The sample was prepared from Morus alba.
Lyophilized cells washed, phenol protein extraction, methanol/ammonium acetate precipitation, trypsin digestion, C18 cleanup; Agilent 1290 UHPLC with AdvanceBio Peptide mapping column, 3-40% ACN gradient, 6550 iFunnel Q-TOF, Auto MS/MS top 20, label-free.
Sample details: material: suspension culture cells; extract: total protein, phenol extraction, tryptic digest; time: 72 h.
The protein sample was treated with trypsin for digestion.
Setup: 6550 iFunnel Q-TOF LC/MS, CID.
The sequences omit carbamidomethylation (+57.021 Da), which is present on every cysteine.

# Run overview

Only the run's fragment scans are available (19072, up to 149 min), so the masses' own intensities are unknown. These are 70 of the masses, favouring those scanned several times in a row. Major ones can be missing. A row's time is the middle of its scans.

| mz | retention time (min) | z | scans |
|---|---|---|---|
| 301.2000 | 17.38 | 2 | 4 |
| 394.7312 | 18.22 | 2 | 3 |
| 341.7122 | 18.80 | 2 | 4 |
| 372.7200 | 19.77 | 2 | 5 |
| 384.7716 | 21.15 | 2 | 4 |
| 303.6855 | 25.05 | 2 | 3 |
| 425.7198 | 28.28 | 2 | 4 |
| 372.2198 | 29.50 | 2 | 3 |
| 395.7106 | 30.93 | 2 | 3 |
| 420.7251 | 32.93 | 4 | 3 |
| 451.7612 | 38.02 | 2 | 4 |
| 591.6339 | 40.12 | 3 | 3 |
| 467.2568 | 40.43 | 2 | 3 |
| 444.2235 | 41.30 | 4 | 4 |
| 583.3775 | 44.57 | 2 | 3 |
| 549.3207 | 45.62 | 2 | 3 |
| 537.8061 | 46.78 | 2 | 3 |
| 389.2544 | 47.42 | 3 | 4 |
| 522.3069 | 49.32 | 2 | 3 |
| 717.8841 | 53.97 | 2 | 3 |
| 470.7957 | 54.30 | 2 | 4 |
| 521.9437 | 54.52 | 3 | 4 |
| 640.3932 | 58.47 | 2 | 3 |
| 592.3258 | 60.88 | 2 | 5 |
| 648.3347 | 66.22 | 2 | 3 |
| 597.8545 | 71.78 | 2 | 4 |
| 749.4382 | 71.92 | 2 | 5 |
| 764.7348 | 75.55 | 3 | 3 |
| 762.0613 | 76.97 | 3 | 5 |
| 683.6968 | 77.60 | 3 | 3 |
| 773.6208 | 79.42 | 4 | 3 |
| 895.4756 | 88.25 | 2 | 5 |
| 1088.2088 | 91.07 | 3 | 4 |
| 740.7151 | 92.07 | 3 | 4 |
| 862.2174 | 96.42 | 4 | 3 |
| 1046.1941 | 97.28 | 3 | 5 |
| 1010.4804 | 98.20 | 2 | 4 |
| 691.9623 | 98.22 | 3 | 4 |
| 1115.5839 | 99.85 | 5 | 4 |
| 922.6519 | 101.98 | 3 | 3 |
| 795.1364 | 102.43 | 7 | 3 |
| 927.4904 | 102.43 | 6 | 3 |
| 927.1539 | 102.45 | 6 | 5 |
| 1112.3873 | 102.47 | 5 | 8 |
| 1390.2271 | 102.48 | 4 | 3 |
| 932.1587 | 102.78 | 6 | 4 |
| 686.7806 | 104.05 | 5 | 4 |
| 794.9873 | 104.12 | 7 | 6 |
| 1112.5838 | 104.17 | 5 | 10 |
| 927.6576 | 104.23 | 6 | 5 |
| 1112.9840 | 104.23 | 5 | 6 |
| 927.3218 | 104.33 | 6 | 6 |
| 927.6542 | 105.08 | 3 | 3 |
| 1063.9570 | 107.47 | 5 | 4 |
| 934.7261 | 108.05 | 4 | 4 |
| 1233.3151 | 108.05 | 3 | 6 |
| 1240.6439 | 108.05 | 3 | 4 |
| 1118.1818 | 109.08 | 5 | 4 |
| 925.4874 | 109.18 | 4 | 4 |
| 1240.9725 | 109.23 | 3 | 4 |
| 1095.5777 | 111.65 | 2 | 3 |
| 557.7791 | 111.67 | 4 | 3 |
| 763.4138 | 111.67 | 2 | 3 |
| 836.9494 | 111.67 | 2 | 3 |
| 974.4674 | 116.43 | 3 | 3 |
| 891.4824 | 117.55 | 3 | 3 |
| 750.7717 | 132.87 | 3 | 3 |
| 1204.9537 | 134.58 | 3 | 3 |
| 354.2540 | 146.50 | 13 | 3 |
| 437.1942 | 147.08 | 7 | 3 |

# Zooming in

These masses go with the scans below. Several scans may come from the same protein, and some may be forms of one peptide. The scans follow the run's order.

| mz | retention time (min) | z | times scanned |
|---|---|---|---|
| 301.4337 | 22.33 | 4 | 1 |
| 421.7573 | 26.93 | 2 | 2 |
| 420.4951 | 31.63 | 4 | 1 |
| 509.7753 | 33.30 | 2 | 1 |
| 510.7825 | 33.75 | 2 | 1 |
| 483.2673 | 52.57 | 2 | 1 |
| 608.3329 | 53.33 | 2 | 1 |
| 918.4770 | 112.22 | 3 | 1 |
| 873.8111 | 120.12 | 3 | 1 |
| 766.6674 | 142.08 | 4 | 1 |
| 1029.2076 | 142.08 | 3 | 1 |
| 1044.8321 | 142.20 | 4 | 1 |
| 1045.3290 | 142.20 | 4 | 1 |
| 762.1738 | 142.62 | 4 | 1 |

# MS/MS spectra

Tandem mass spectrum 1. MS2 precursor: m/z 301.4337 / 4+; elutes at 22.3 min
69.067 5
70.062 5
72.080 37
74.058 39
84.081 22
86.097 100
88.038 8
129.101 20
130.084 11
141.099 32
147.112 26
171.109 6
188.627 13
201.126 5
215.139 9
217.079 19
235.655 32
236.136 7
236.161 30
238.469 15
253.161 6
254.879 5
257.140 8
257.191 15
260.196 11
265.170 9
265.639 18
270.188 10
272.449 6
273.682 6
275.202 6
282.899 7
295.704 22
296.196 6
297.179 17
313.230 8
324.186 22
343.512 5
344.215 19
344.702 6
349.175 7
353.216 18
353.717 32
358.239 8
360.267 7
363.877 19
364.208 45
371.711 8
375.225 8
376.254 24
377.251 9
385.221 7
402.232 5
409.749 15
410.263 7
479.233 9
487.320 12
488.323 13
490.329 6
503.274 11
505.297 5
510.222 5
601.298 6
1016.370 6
Leading candidate: LRDIDTITKK
Match confidence: confident, 99%
Source protein: ATP synthase subunit O (L484_012522, W9QMG5, Morus notabilis)
Fragment annotation:
- y1, 147.112
- y1++, 74.058
- y2, 275.202
- y3, 376.254
- y3++, 188.627
- y6++, 353.216
- y7++, 409.749
- y9+++, 363.877
- b2, 270.188
- b3, 385.221
- y1-H2O, 129.101
- y1-NH3, 130.084
- y3-H2O, 358.239
- y6-NH3++, 344.702
- b2-NH3, 253.161
- b6-NH3++, 349.175
- p-NH3++++, 297.179
- imm. K-NH3, 84.081
- imm. L/I, 86.097
- imm. D, 88.038

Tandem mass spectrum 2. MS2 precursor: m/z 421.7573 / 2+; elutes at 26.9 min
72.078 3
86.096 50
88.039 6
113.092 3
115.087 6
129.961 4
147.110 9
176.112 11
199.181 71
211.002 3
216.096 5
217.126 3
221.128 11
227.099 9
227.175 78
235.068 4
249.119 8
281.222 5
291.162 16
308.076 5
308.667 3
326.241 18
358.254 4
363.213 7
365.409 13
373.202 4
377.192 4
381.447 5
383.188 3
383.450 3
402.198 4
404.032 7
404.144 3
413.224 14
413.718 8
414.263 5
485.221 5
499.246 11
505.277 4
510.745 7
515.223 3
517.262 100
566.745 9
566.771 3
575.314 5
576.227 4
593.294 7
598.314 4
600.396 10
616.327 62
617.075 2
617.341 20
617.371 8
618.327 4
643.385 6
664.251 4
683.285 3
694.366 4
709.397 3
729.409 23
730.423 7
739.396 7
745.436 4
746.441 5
Leading candidate: ILVPEGSK
Match confidence: tentative, 50%
Could also be: anything else [tentative, 50%]
Source protein: Dihydrolipoamide acetyltransferase component of pyruvate dehydrogenase complex (L484_016821, W9SF29, Morus notabilis), if the peptide is right
Fragment annotation:
- y1, 147.110
- y3, 291.162
- y5, 517.262
- y6, 616.327
- y6++, 308.667
- y7, 729.409
- b2, 227.175
- b3, 326.241
- y4-H2O, 402.198
- y5-H2O, 499.246
- y6-H2O, 598.314
- a2, 199.181
- int. PE, 227.099
- int. VPEG, 383.188
- imm. V, 72.078
- imm. L/I, 86.096

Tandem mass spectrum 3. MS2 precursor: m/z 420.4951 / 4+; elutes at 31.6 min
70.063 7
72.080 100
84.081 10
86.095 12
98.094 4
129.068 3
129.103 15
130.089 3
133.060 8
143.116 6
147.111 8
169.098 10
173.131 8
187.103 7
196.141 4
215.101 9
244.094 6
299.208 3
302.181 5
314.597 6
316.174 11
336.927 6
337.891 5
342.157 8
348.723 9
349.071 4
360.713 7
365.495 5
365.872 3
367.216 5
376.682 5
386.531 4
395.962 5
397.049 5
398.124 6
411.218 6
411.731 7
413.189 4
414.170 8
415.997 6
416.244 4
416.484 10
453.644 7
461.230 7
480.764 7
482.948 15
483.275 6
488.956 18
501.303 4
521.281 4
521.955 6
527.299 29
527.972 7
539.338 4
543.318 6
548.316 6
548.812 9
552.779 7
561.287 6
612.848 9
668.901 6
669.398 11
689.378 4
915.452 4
Leading candidate: VDQLKPGTSGHTLVVK
Match confidence: fairly confident, 90%
Source protein: Single-stranded DNA binding protein Ssb-like OB fold domain-containing protein (L484_012156, W9R7A6, Morus notabilis)
Fragment annotation:
- y1, 147.111
- y3++, 173.131
- y6++, 348.723
- y11++, 548.316
- y11+++, 365.872
- y13++, 668.901
- y14+++, 488.956
- y15+++, 527.299
- b2, 215.101
- y1-H2O, 129.103
- b7-H2O++, 360.713
- p-H2O++++, 415.997
- p-NH3++++, 416.244
- int. DQ, 244.094
- imm. P, 70.063
- imm. V, 72.080
- imm. K-NH3, 84.081
- imm. L/I, 86.095

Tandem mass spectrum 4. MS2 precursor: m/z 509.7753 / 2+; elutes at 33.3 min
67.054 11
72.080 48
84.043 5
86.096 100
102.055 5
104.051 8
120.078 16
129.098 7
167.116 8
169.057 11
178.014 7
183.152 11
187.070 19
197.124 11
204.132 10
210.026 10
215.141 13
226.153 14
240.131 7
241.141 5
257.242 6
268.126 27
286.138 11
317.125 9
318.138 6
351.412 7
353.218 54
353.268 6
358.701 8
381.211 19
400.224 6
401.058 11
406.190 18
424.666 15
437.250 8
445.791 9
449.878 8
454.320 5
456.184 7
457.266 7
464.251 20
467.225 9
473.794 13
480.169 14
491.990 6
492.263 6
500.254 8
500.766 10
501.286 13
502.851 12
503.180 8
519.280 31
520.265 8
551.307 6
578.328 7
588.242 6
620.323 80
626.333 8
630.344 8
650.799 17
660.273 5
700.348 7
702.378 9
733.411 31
Leading candidate: EGVITISDGK
Match confidence: confident, 99%
Source protein: Chaperonin CPN60-2 (L484_026878, W9RE69, Morus notabilis)
Fragment annotation:
- y2, 204.132
- y4, 406.190
- y5, 519.280
- y6, 620.323
- y7, 733.411
- b2, 187.070
- b3, 286.138
- y7-NH3++, 358.701
- b3-H2O, 268.126
- b4-H2O, 381.211
- a1, 102.055
- p-H2O++, 500.766
- imm. V, 72.080
- imm. E-H2O, 84.043
- imm. L/I, 86.096

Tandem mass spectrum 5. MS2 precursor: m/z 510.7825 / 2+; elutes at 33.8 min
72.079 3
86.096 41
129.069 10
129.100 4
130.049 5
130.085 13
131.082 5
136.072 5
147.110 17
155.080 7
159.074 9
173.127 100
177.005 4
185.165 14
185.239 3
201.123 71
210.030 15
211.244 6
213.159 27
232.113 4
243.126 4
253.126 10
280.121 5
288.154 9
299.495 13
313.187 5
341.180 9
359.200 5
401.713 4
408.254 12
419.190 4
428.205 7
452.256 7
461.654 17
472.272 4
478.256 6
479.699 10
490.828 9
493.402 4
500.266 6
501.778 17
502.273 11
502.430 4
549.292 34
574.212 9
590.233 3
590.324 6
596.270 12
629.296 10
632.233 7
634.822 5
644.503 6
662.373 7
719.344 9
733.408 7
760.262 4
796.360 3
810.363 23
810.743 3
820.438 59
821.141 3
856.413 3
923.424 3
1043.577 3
Leading candidate: SISAISSEVK
Match confidence: confident, 99%
Source protein: Dihydrolipoamide acetyltransferase component of pyruvate dehydrogenase complex (L484_016821, W9SF29, Morus notabilis)
Fragment annotation:
- y1, 147.110
- y5, 549.292
- y6, 662.373
- y7, 733.408
- y8, 820.438
- b2, 201.123
- b3, 288.154
- b5, 472.272
- y1-NH3, 130.085
- y8-H2O++, 401.713
- b4-H2O, 341.180
- a2, 173.127
- p-H2O++, 501.778
- p-NH3++, 502.273
- int. SA-CO, 131.082
- int. SA, 159.074
- imm. V, 72.079
- imm. L/I, 86.096

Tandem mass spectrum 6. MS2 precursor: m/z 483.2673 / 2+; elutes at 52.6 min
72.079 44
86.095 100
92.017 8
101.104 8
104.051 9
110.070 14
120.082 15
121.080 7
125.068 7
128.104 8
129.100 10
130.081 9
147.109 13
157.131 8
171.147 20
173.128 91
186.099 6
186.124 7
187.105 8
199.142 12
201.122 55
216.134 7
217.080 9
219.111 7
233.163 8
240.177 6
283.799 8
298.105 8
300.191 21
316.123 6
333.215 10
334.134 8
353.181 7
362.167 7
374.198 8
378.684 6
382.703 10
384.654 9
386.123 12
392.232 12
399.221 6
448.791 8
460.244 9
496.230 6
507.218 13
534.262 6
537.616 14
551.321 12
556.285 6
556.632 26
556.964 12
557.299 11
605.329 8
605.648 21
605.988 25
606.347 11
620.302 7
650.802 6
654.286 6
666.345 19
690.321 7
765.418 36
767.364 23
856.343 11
Leading candidate: SLVDFAVSK
Match confidence: fairly confident, 90%
Source protein: Momilactone A synthase (L484_018863, W9S0C3, Morus notabilis)
Fragment annotation:
- y3, 333.215
- y5, 551.321
- y6, 666.345
- y7, 765.418
- b2, 201.122
- b3, 300.191
- y2-H2O, 216.134
- a2, 173.128
- imm. V, 72.079
- imm. L/I, 86.095
- imm. F, 120.082

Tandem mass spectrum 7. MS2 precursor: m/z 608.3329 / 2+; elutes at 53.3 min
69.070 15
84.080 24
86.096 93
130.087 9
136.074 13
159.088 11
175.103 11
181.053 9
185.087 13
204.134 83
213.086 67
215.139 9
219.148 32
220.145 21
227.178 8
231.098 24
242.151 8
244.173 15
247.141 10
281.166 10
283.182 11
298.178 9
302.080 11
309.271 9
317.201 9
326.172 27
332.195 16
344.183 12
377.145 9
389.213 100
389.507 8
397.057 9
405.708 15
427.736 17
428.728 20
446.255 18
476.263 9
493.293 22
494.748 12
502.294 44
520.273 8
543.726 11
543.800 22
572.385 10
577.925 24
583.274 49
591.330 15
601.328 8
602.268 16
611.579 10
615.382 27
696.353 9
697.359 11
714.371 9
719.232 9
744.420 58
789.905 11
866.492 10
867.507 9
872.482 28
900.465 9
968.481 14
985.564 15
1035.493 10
Leading candidate: ETLQEIIGQGK
Match confidence: confident, 99%
Source protein: ATP synthase subunit O (L484_012522, W9QMG5, Morus notabilis)
Fragment annotation:
- y2, 204.134
- y3, 332.195
- y4, 389.213
- y5, 502.294
- y6, 615.382
- y7, 744.420
- y8, 872.482
- y9, 985.564
- y9++, 493.293
- y10++, 543.800
- b2, 231.098
- b3, 344.183
- b6, 714.371
- y1-NH3, 130.087
- y8-H2O++, 427.736
- b2-H2O, 213.086
- b3-H2O, 326.172
- b5-H2O, 583.274
- b6-H2O, 696.353
- int. TL, 215.139
- int. LQ, 242.151
- imm. K-NH3, 84.080
- imm. L/I, 86.096

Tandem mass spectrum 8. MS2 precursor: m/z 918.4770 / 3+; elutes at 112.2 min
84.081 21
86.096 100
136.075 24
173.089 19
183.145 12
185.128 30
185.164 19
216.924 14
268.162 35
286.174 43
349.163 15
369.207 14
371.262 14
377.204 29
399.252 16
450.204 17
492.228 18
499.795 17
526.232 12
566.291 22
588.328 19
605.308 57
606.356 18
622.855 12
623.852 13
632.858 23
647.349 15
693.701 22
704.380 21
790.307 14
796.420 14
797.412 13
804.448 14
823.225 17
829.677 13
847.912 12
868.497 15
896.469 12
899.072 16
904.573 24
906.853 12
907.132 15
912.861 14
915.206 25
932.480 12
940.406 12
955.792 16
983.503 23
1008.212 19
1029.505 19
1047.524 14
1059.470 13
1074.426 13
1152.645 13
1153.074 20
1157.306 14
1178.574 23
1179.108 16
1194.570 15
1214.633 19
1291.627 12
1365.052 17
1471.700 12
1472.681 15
Leading candidate: IATVPSSVVE[+14.0157]LTAYNFDEVVLDETK
Match confidence: doubtful, 25%
Could also be: anything else [leaning, 75%]
Source protein: protein disulfide-isomerase (L484_001906, W9R6P5, Morus notabilis), if the peptide is right
Fragment annotation:
- y3, 377.204
- y4, 492.228
- y5, 605.308
- y6, 704.380
- y8, 932.480
- y9, 1047.524
- y10, 1194.570
- y12, 1471.700
- b2, 185.128
- b3, 286.174
- y9-H2O, 1029.505
- y11-NH3, 1291.627
- b3-H2O, 268.162
- imm. K-NH3, 84.081
- imm. L/I, 86.096
- imm. Y, 136.075

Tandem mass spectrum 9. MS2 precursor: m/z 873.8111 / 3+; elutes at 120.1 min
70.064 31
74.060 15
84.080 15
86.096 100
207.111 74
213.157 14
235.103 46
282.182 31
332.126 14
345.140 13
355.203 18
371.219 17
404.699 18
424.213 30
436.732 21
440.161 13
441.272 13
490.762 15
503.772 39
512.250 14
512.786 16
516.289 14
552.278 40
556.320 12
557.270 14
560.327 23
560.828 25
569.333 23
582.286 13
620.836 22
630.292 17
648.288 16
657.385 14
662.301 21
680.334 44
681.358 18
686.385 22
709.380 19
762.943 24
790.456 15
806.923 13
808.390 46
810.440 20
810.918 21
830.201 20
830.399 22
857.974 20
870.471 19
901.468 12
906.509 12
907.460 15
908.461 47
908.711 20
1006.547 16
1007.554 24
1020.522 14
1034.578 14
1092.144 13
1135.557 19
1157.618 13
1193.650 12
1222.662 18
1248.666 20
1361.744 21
Leading candidate: AYPLADAQLTITILDLVQQGANYK
Match confidence: confident, 99%
Source protein: NHP2-like protein 1 (L484_008494, W9SVL6, Morus notabilis)
Fragment annotation:
- y1++, 74.060
- y3, 424.213
- y5, 552.278
- y6, 680.334
- y7, 808.390
- y7++, 404.699
- y8, 907.460
- y10, 1135.557
- y11, 1248.666
- y12, 1361.744
- b5, 516.289
- b8, 830.399
- b11, 1157.618
- a2, 207.111
- int. PLA, 282.182
- int. LDLV, 441.272
- imm. P, 70.064
- imm. K-NH3, 84.080
- imm. L/I, 86.096

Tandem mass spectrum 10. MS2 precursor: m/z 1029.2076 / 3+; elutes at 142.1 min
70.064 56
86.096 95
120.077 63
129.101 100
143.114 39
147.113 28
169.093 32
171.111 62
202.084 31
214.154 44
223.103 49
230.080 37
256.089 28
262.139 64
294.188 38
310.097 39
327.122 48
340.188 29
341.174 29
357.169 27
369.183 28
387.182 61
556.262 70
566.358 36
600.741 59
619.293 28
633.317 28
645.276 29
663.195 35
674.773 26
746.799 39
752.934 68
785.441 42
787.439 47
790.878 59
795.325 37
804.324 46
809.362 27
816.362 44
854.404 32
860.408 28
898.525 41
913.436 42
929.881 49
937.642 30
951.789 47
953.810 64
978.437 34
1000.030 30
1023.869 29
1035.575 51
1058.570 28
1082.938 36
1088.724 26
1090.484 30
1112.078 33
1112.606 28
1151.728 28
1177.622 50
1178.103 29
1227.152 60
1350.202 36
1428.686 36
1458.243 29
Leading candidate: GISEFVVMAADTEPLEILLHLPLLAEDK, carrying a sodium ion in place of a proton (+21.982 Da) at an undetermined site
Match confidence: tentative, 40%
Could also be: anything else [tentative, 60%]
Source protein: a variant or close relative of NHP2-like protein 1 (L484_008494, W9SVL6, Morus notabilis), if the peptide is right
Fragment annotation:
- y1, 147.113
- y2, 262.139
- y7, 785.441
- y8, 898.525
- y9, 1035.575
- y20++, 1112.078
- y21++, 1177.622
- y22++, 1227.152
- y24++, 1350.202
- y26++, 1458.243
- b2, 171.111
- b4, 387.182
- b6, 633.317
- y1-H2O, 129.101
- y4-NH3++, 223.103
- b4-H2O, 369.183
- a2, 143.114
- int. AD[+21.9819]T, 310.097
- imm. P, 70.064
- imm. L/I, 86.096
- imm. F, 120.077

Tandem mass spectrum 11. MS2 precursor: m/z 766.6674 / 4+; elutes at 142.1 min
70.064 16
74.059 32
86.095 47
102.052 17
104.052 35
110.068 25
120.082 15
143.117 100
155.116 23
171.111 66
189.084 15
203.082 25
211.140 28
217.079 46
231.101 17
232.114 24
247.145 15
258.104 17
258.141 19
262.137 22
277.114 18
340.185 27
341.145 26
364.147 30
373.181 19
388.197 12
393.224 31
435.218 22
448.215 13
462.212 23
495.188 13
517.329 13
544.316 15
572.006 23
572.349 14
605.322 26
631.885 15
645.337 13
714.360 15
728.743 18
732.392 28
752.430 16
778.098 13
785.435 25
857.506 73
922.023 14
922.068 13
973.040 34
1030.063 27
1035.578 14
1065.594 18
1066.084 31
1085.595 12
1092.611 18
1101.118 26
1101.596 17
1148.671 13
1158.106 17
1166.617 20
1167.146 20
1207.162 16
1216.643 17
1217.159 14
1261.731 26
Leading candidate: GISEFVVMAADTEPLEILLHLPLLAEDK
Match confidence: confident, 99%
Source protein: a variant or close relative of NHP2-like protein 1 (L484_008494, W9SVL6, Morus notabilis)
Fragment annotation:
- y1++, 74.059
- y2, 262.137
- y4, 462.212
- y7, 785.435
- y7++, 393.224
- y9, 1035.578
- y10, 1148.671
- y11, 1261.731
- y13++, 752.430
- y15++, 857.506
- y15+++, 572.006
- y16++, 922.023
- y18++, 1030.063
- y19++, 1065.594
- y20++, 1101.118
- y21++, 1166.617
- y21+++, 778.098
- b2, 171.111
- b3, 258.141
- b7, 732.392
- y20-NH3++, 1092.611
- y21-NH3++, 1158.106
- y22-H2O++, 1207.162
- a2, 143.117
- int. SE-CO, 189.084
- int. MA, 203.082
- int. SE, 217.079
- int. AAD, 258.104
- int. EF, 277.114
- int. EPL, 340.185
- int. SEF, 364.147
- imm. P, 70.064
- imm. L/I, 86.095
- imm. M, 104.052
- imm. H, 110.068
- imm. F, 120.082

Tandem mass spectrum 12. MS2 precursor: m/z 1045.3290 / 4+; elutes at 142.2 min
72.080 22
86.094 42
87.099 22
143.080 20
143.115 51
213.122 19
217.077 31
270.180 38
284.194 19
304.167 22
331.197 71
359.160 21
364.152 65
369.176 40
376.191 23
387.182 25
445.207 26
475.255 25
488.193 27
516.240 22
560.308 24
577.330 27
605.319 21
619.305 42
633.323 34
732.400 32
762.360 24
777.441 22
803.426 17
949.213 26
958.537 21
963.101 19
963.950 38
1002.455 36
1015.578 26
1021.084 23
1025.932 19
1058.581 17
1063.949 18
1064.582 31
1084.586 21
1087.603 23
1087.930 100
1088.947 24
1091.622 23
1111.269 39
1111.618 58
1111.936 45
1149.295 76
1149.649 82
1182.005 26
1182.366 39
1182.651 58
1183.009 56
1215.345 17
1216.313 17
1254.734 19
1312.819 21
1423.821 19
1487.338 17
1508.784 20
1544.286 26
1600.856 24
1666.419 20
Leading candidate: GISEFVVLAADTEPLEILLHLPLLAEDKNVPYVFVPSK at M+2
Match confidence: fairly confident, 90%
Source protein: NHP2-like protein 1 (L484_008494, W9SVL6, Morus notabilis)
Fragment annotation:
- y3, 331.197
- y5, 577.330
- y10, 1149.649
- y17++, 958.537
- y26++, 1487.338
- y29+++, 1087.603
- y30++, 1666.419
- y30+++, 1111.269
- y32+++, 1182.005
- b4, 387.182
- b6, 633.323
- b7, 732.400
- y5-NH3, 560.308
- b4-H2O, 369.176
- b5-H2O, 516.240
- b11-H2O, 1084.586
- int. SEF, 364.152
- int. EFV, 376.191
- int. EFVV, 475.255
- imm. V, 72.080
- imm. L/I, 86.094
- y29+++ iso1, 1087.930

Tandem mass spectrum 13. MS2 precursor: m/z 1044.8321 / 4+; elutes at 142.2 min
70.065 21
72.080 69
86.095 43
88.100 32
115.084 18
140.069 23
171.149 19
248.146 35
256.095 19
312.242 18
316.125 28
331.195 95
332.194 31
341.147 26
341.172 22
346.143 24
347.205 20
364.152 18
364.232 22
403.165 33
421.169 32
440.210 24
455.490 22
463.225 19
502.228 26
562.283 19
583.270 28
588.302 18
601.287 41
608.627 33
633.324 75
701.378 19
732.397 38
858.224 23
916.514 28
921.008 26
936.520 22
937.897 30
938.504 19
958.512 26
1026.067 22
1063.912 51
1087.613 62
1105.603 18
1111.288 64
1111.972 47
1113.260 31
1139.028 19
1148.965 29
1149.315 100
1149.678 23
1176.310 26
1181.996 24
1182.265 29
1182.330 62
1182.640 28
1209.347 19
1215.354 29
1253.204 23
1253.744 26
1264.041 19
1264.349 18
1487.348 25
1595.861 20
Leading candidate: GISEFVVLAADTEPLEILLHLPLLAEDKNVPYVFVPSK
Match confidence: fairly confident, 90%
Source protein: NHP2-like protein 1 (L484_008494, W9SVL6, Morus notabilis)
Fragment annotation:
- y3, 331.195
- y8, 936.520
- y17++, 958.512
- y22++, 1253.204
- y26++, 1487.348
- y28+++, 1063.912
- y29+++, 1087.613
- y30+++, 1111.288
- y31+++, 1148.965
- y32+++, 1181.996
- y34+++, 1264.041
- b6, 633.324
- b7, 732.397
- b9, 916.514
- b31+++, 1113.260
- int. SEF, 364.152
- int. LLH, 364.232
- imm. P, 70.065
- imm. V, 72.080
- imm. L/I, 86.095
- y32+++ iso1, 1182.330

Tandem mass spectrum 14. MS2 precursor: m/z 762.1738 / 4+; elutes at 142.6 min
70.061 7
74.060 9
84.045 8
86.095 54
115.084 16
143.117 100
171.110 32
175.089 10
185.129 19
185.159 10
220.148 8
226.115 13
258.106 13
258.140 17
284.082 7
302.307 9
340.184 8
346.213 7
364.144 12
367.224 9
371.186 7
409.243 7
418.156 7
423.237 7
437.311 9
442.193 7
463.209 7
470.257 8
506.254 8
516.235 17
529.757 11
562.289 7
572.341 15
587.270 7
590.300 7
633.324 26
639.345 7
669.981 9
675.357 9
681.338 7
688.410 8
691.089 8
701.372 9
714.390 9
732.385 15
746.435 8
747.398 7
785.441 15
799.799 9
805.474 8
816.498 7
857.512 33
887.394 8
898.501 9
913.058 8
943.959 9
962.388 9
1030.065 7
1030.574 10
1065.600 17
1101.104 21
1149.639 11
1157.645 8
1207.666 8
Leading candidate: GISEFVVLAADTEPLEILLHLPLLAEDK
Match confidence: fairly confident, 90%
Source protein: NHP2-like protein 1 (L484_008494, W9SVL6, Morus notabilis)
Fragment annotation:
- y1++, 74.060
- y7, 785.441
- y15++, 857.512
- y18++, 1030.065
- y19++, 1065.600
- y20++, 1101.104
- y21++, 1157.645
- b2, 171.110
- b3, 258.140
- b6, 633.324
- b7, 732.385
- b5-H2O, 516.235
- b7-H2O, 714.390
- b9-H2O, 898.501
- a2, 143.117
- int. LA, 185.129
- int. AAD, 258.106
- int. EPL, 340.184
- int. FVV, 346.213
- int. LPLL, 437.311
- imm. E-H2O, 84.045
- imm. L/I, 86.095
- y18++ iso1, 1030.574

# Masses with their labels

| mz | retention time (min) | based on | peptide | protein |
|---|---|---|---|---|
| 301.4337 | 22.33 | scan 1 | LRDIDTITKK | ATP synthase subunit O (W9QMG5) |
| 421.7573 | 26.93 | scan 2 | ILVPEGSK (only a guess) | Dihydrolipoamide acetyltransferase component of pyruvate dehydrogenase complex (W9SF29), if the peptide is right |
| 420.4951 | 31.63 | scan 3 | VDQLKPGTSGHTLVVK | Single-stranded DNA binding protein Ssb-like OB fold domain-containing protein (W9R7A6) |
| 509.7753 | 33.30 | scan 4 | EGVITISDGK | Chaperonin CPN60-2 (W9RE69) |
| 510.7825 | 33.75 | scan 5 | SISAISSEVK | Dihydrolipoamide acetyltransferase component of pyruvate dehydrogenase complex (W9SF29) |
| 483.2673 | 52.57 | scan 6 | SLVDFAVSK | Momilactone A synthase (W9S0C3) |
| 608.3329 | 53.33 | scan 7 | ETLQEIIGQGK | ATP synthase subunit O (W9QMG5) |
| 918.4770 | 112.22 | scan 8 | IATVPSSVVE[+14.0157]LTAYNFDEVVLDETK (only a guess) | protein disulfide-isomerase (W9R6P5), if the peptide is right |
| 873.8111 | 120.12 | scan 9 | AYPLADAQLTITILDLVQQGANYK | NHP2-like protein 1 (W9SVL6) |
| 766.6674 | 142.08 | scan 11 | GISEFVVMAADTEPLEILLHLPLLAEDK | a variant or close relative of NHP2-like protein 1 (W9SVL6) |
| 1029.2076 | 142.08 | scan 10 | GISEFVVMAADTEPLEILLHLPLLAEDK and a sodium ion in place of a proton (+21.982 Da), position not fixed by the fragments (only a guess) | a variant or close relative of NHP2-like protein 1 (W9SVL6), if the peptide is right |
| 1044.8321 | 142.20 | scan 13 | GISEFVVLAADTEPLEILLHLPLLAEDKNVPYVFVPSK | NHP2-like protein 1 (W9SVL6) |
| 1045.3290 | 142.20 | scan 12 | GISEFVVLAADTEPLEILLHLPLLAEDKNVPYVFVPSK at M+2 | NHP2-like protein 1 (W9SVL6) |
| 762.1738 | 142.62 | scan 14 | GISEFVVLAADTEPLEILLHLPLLAEDK | NHP2-like protein 1 (W9SVL6) |

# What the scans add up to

- Scans 1 and 7: 2 peptides of ATP synthase subunit O (L484_012522, W9QMG5, Morus notabilis). These scans cover residues 185-194 and 226-236 of its 285 residues.
- Scans 9, 11, 12, 13 and 14: 4 peptides of NHP2-like protein 1 (L484_008494, W9SVL6, Morus notabilis) or of its close relatives. Scan 10 may belong here too.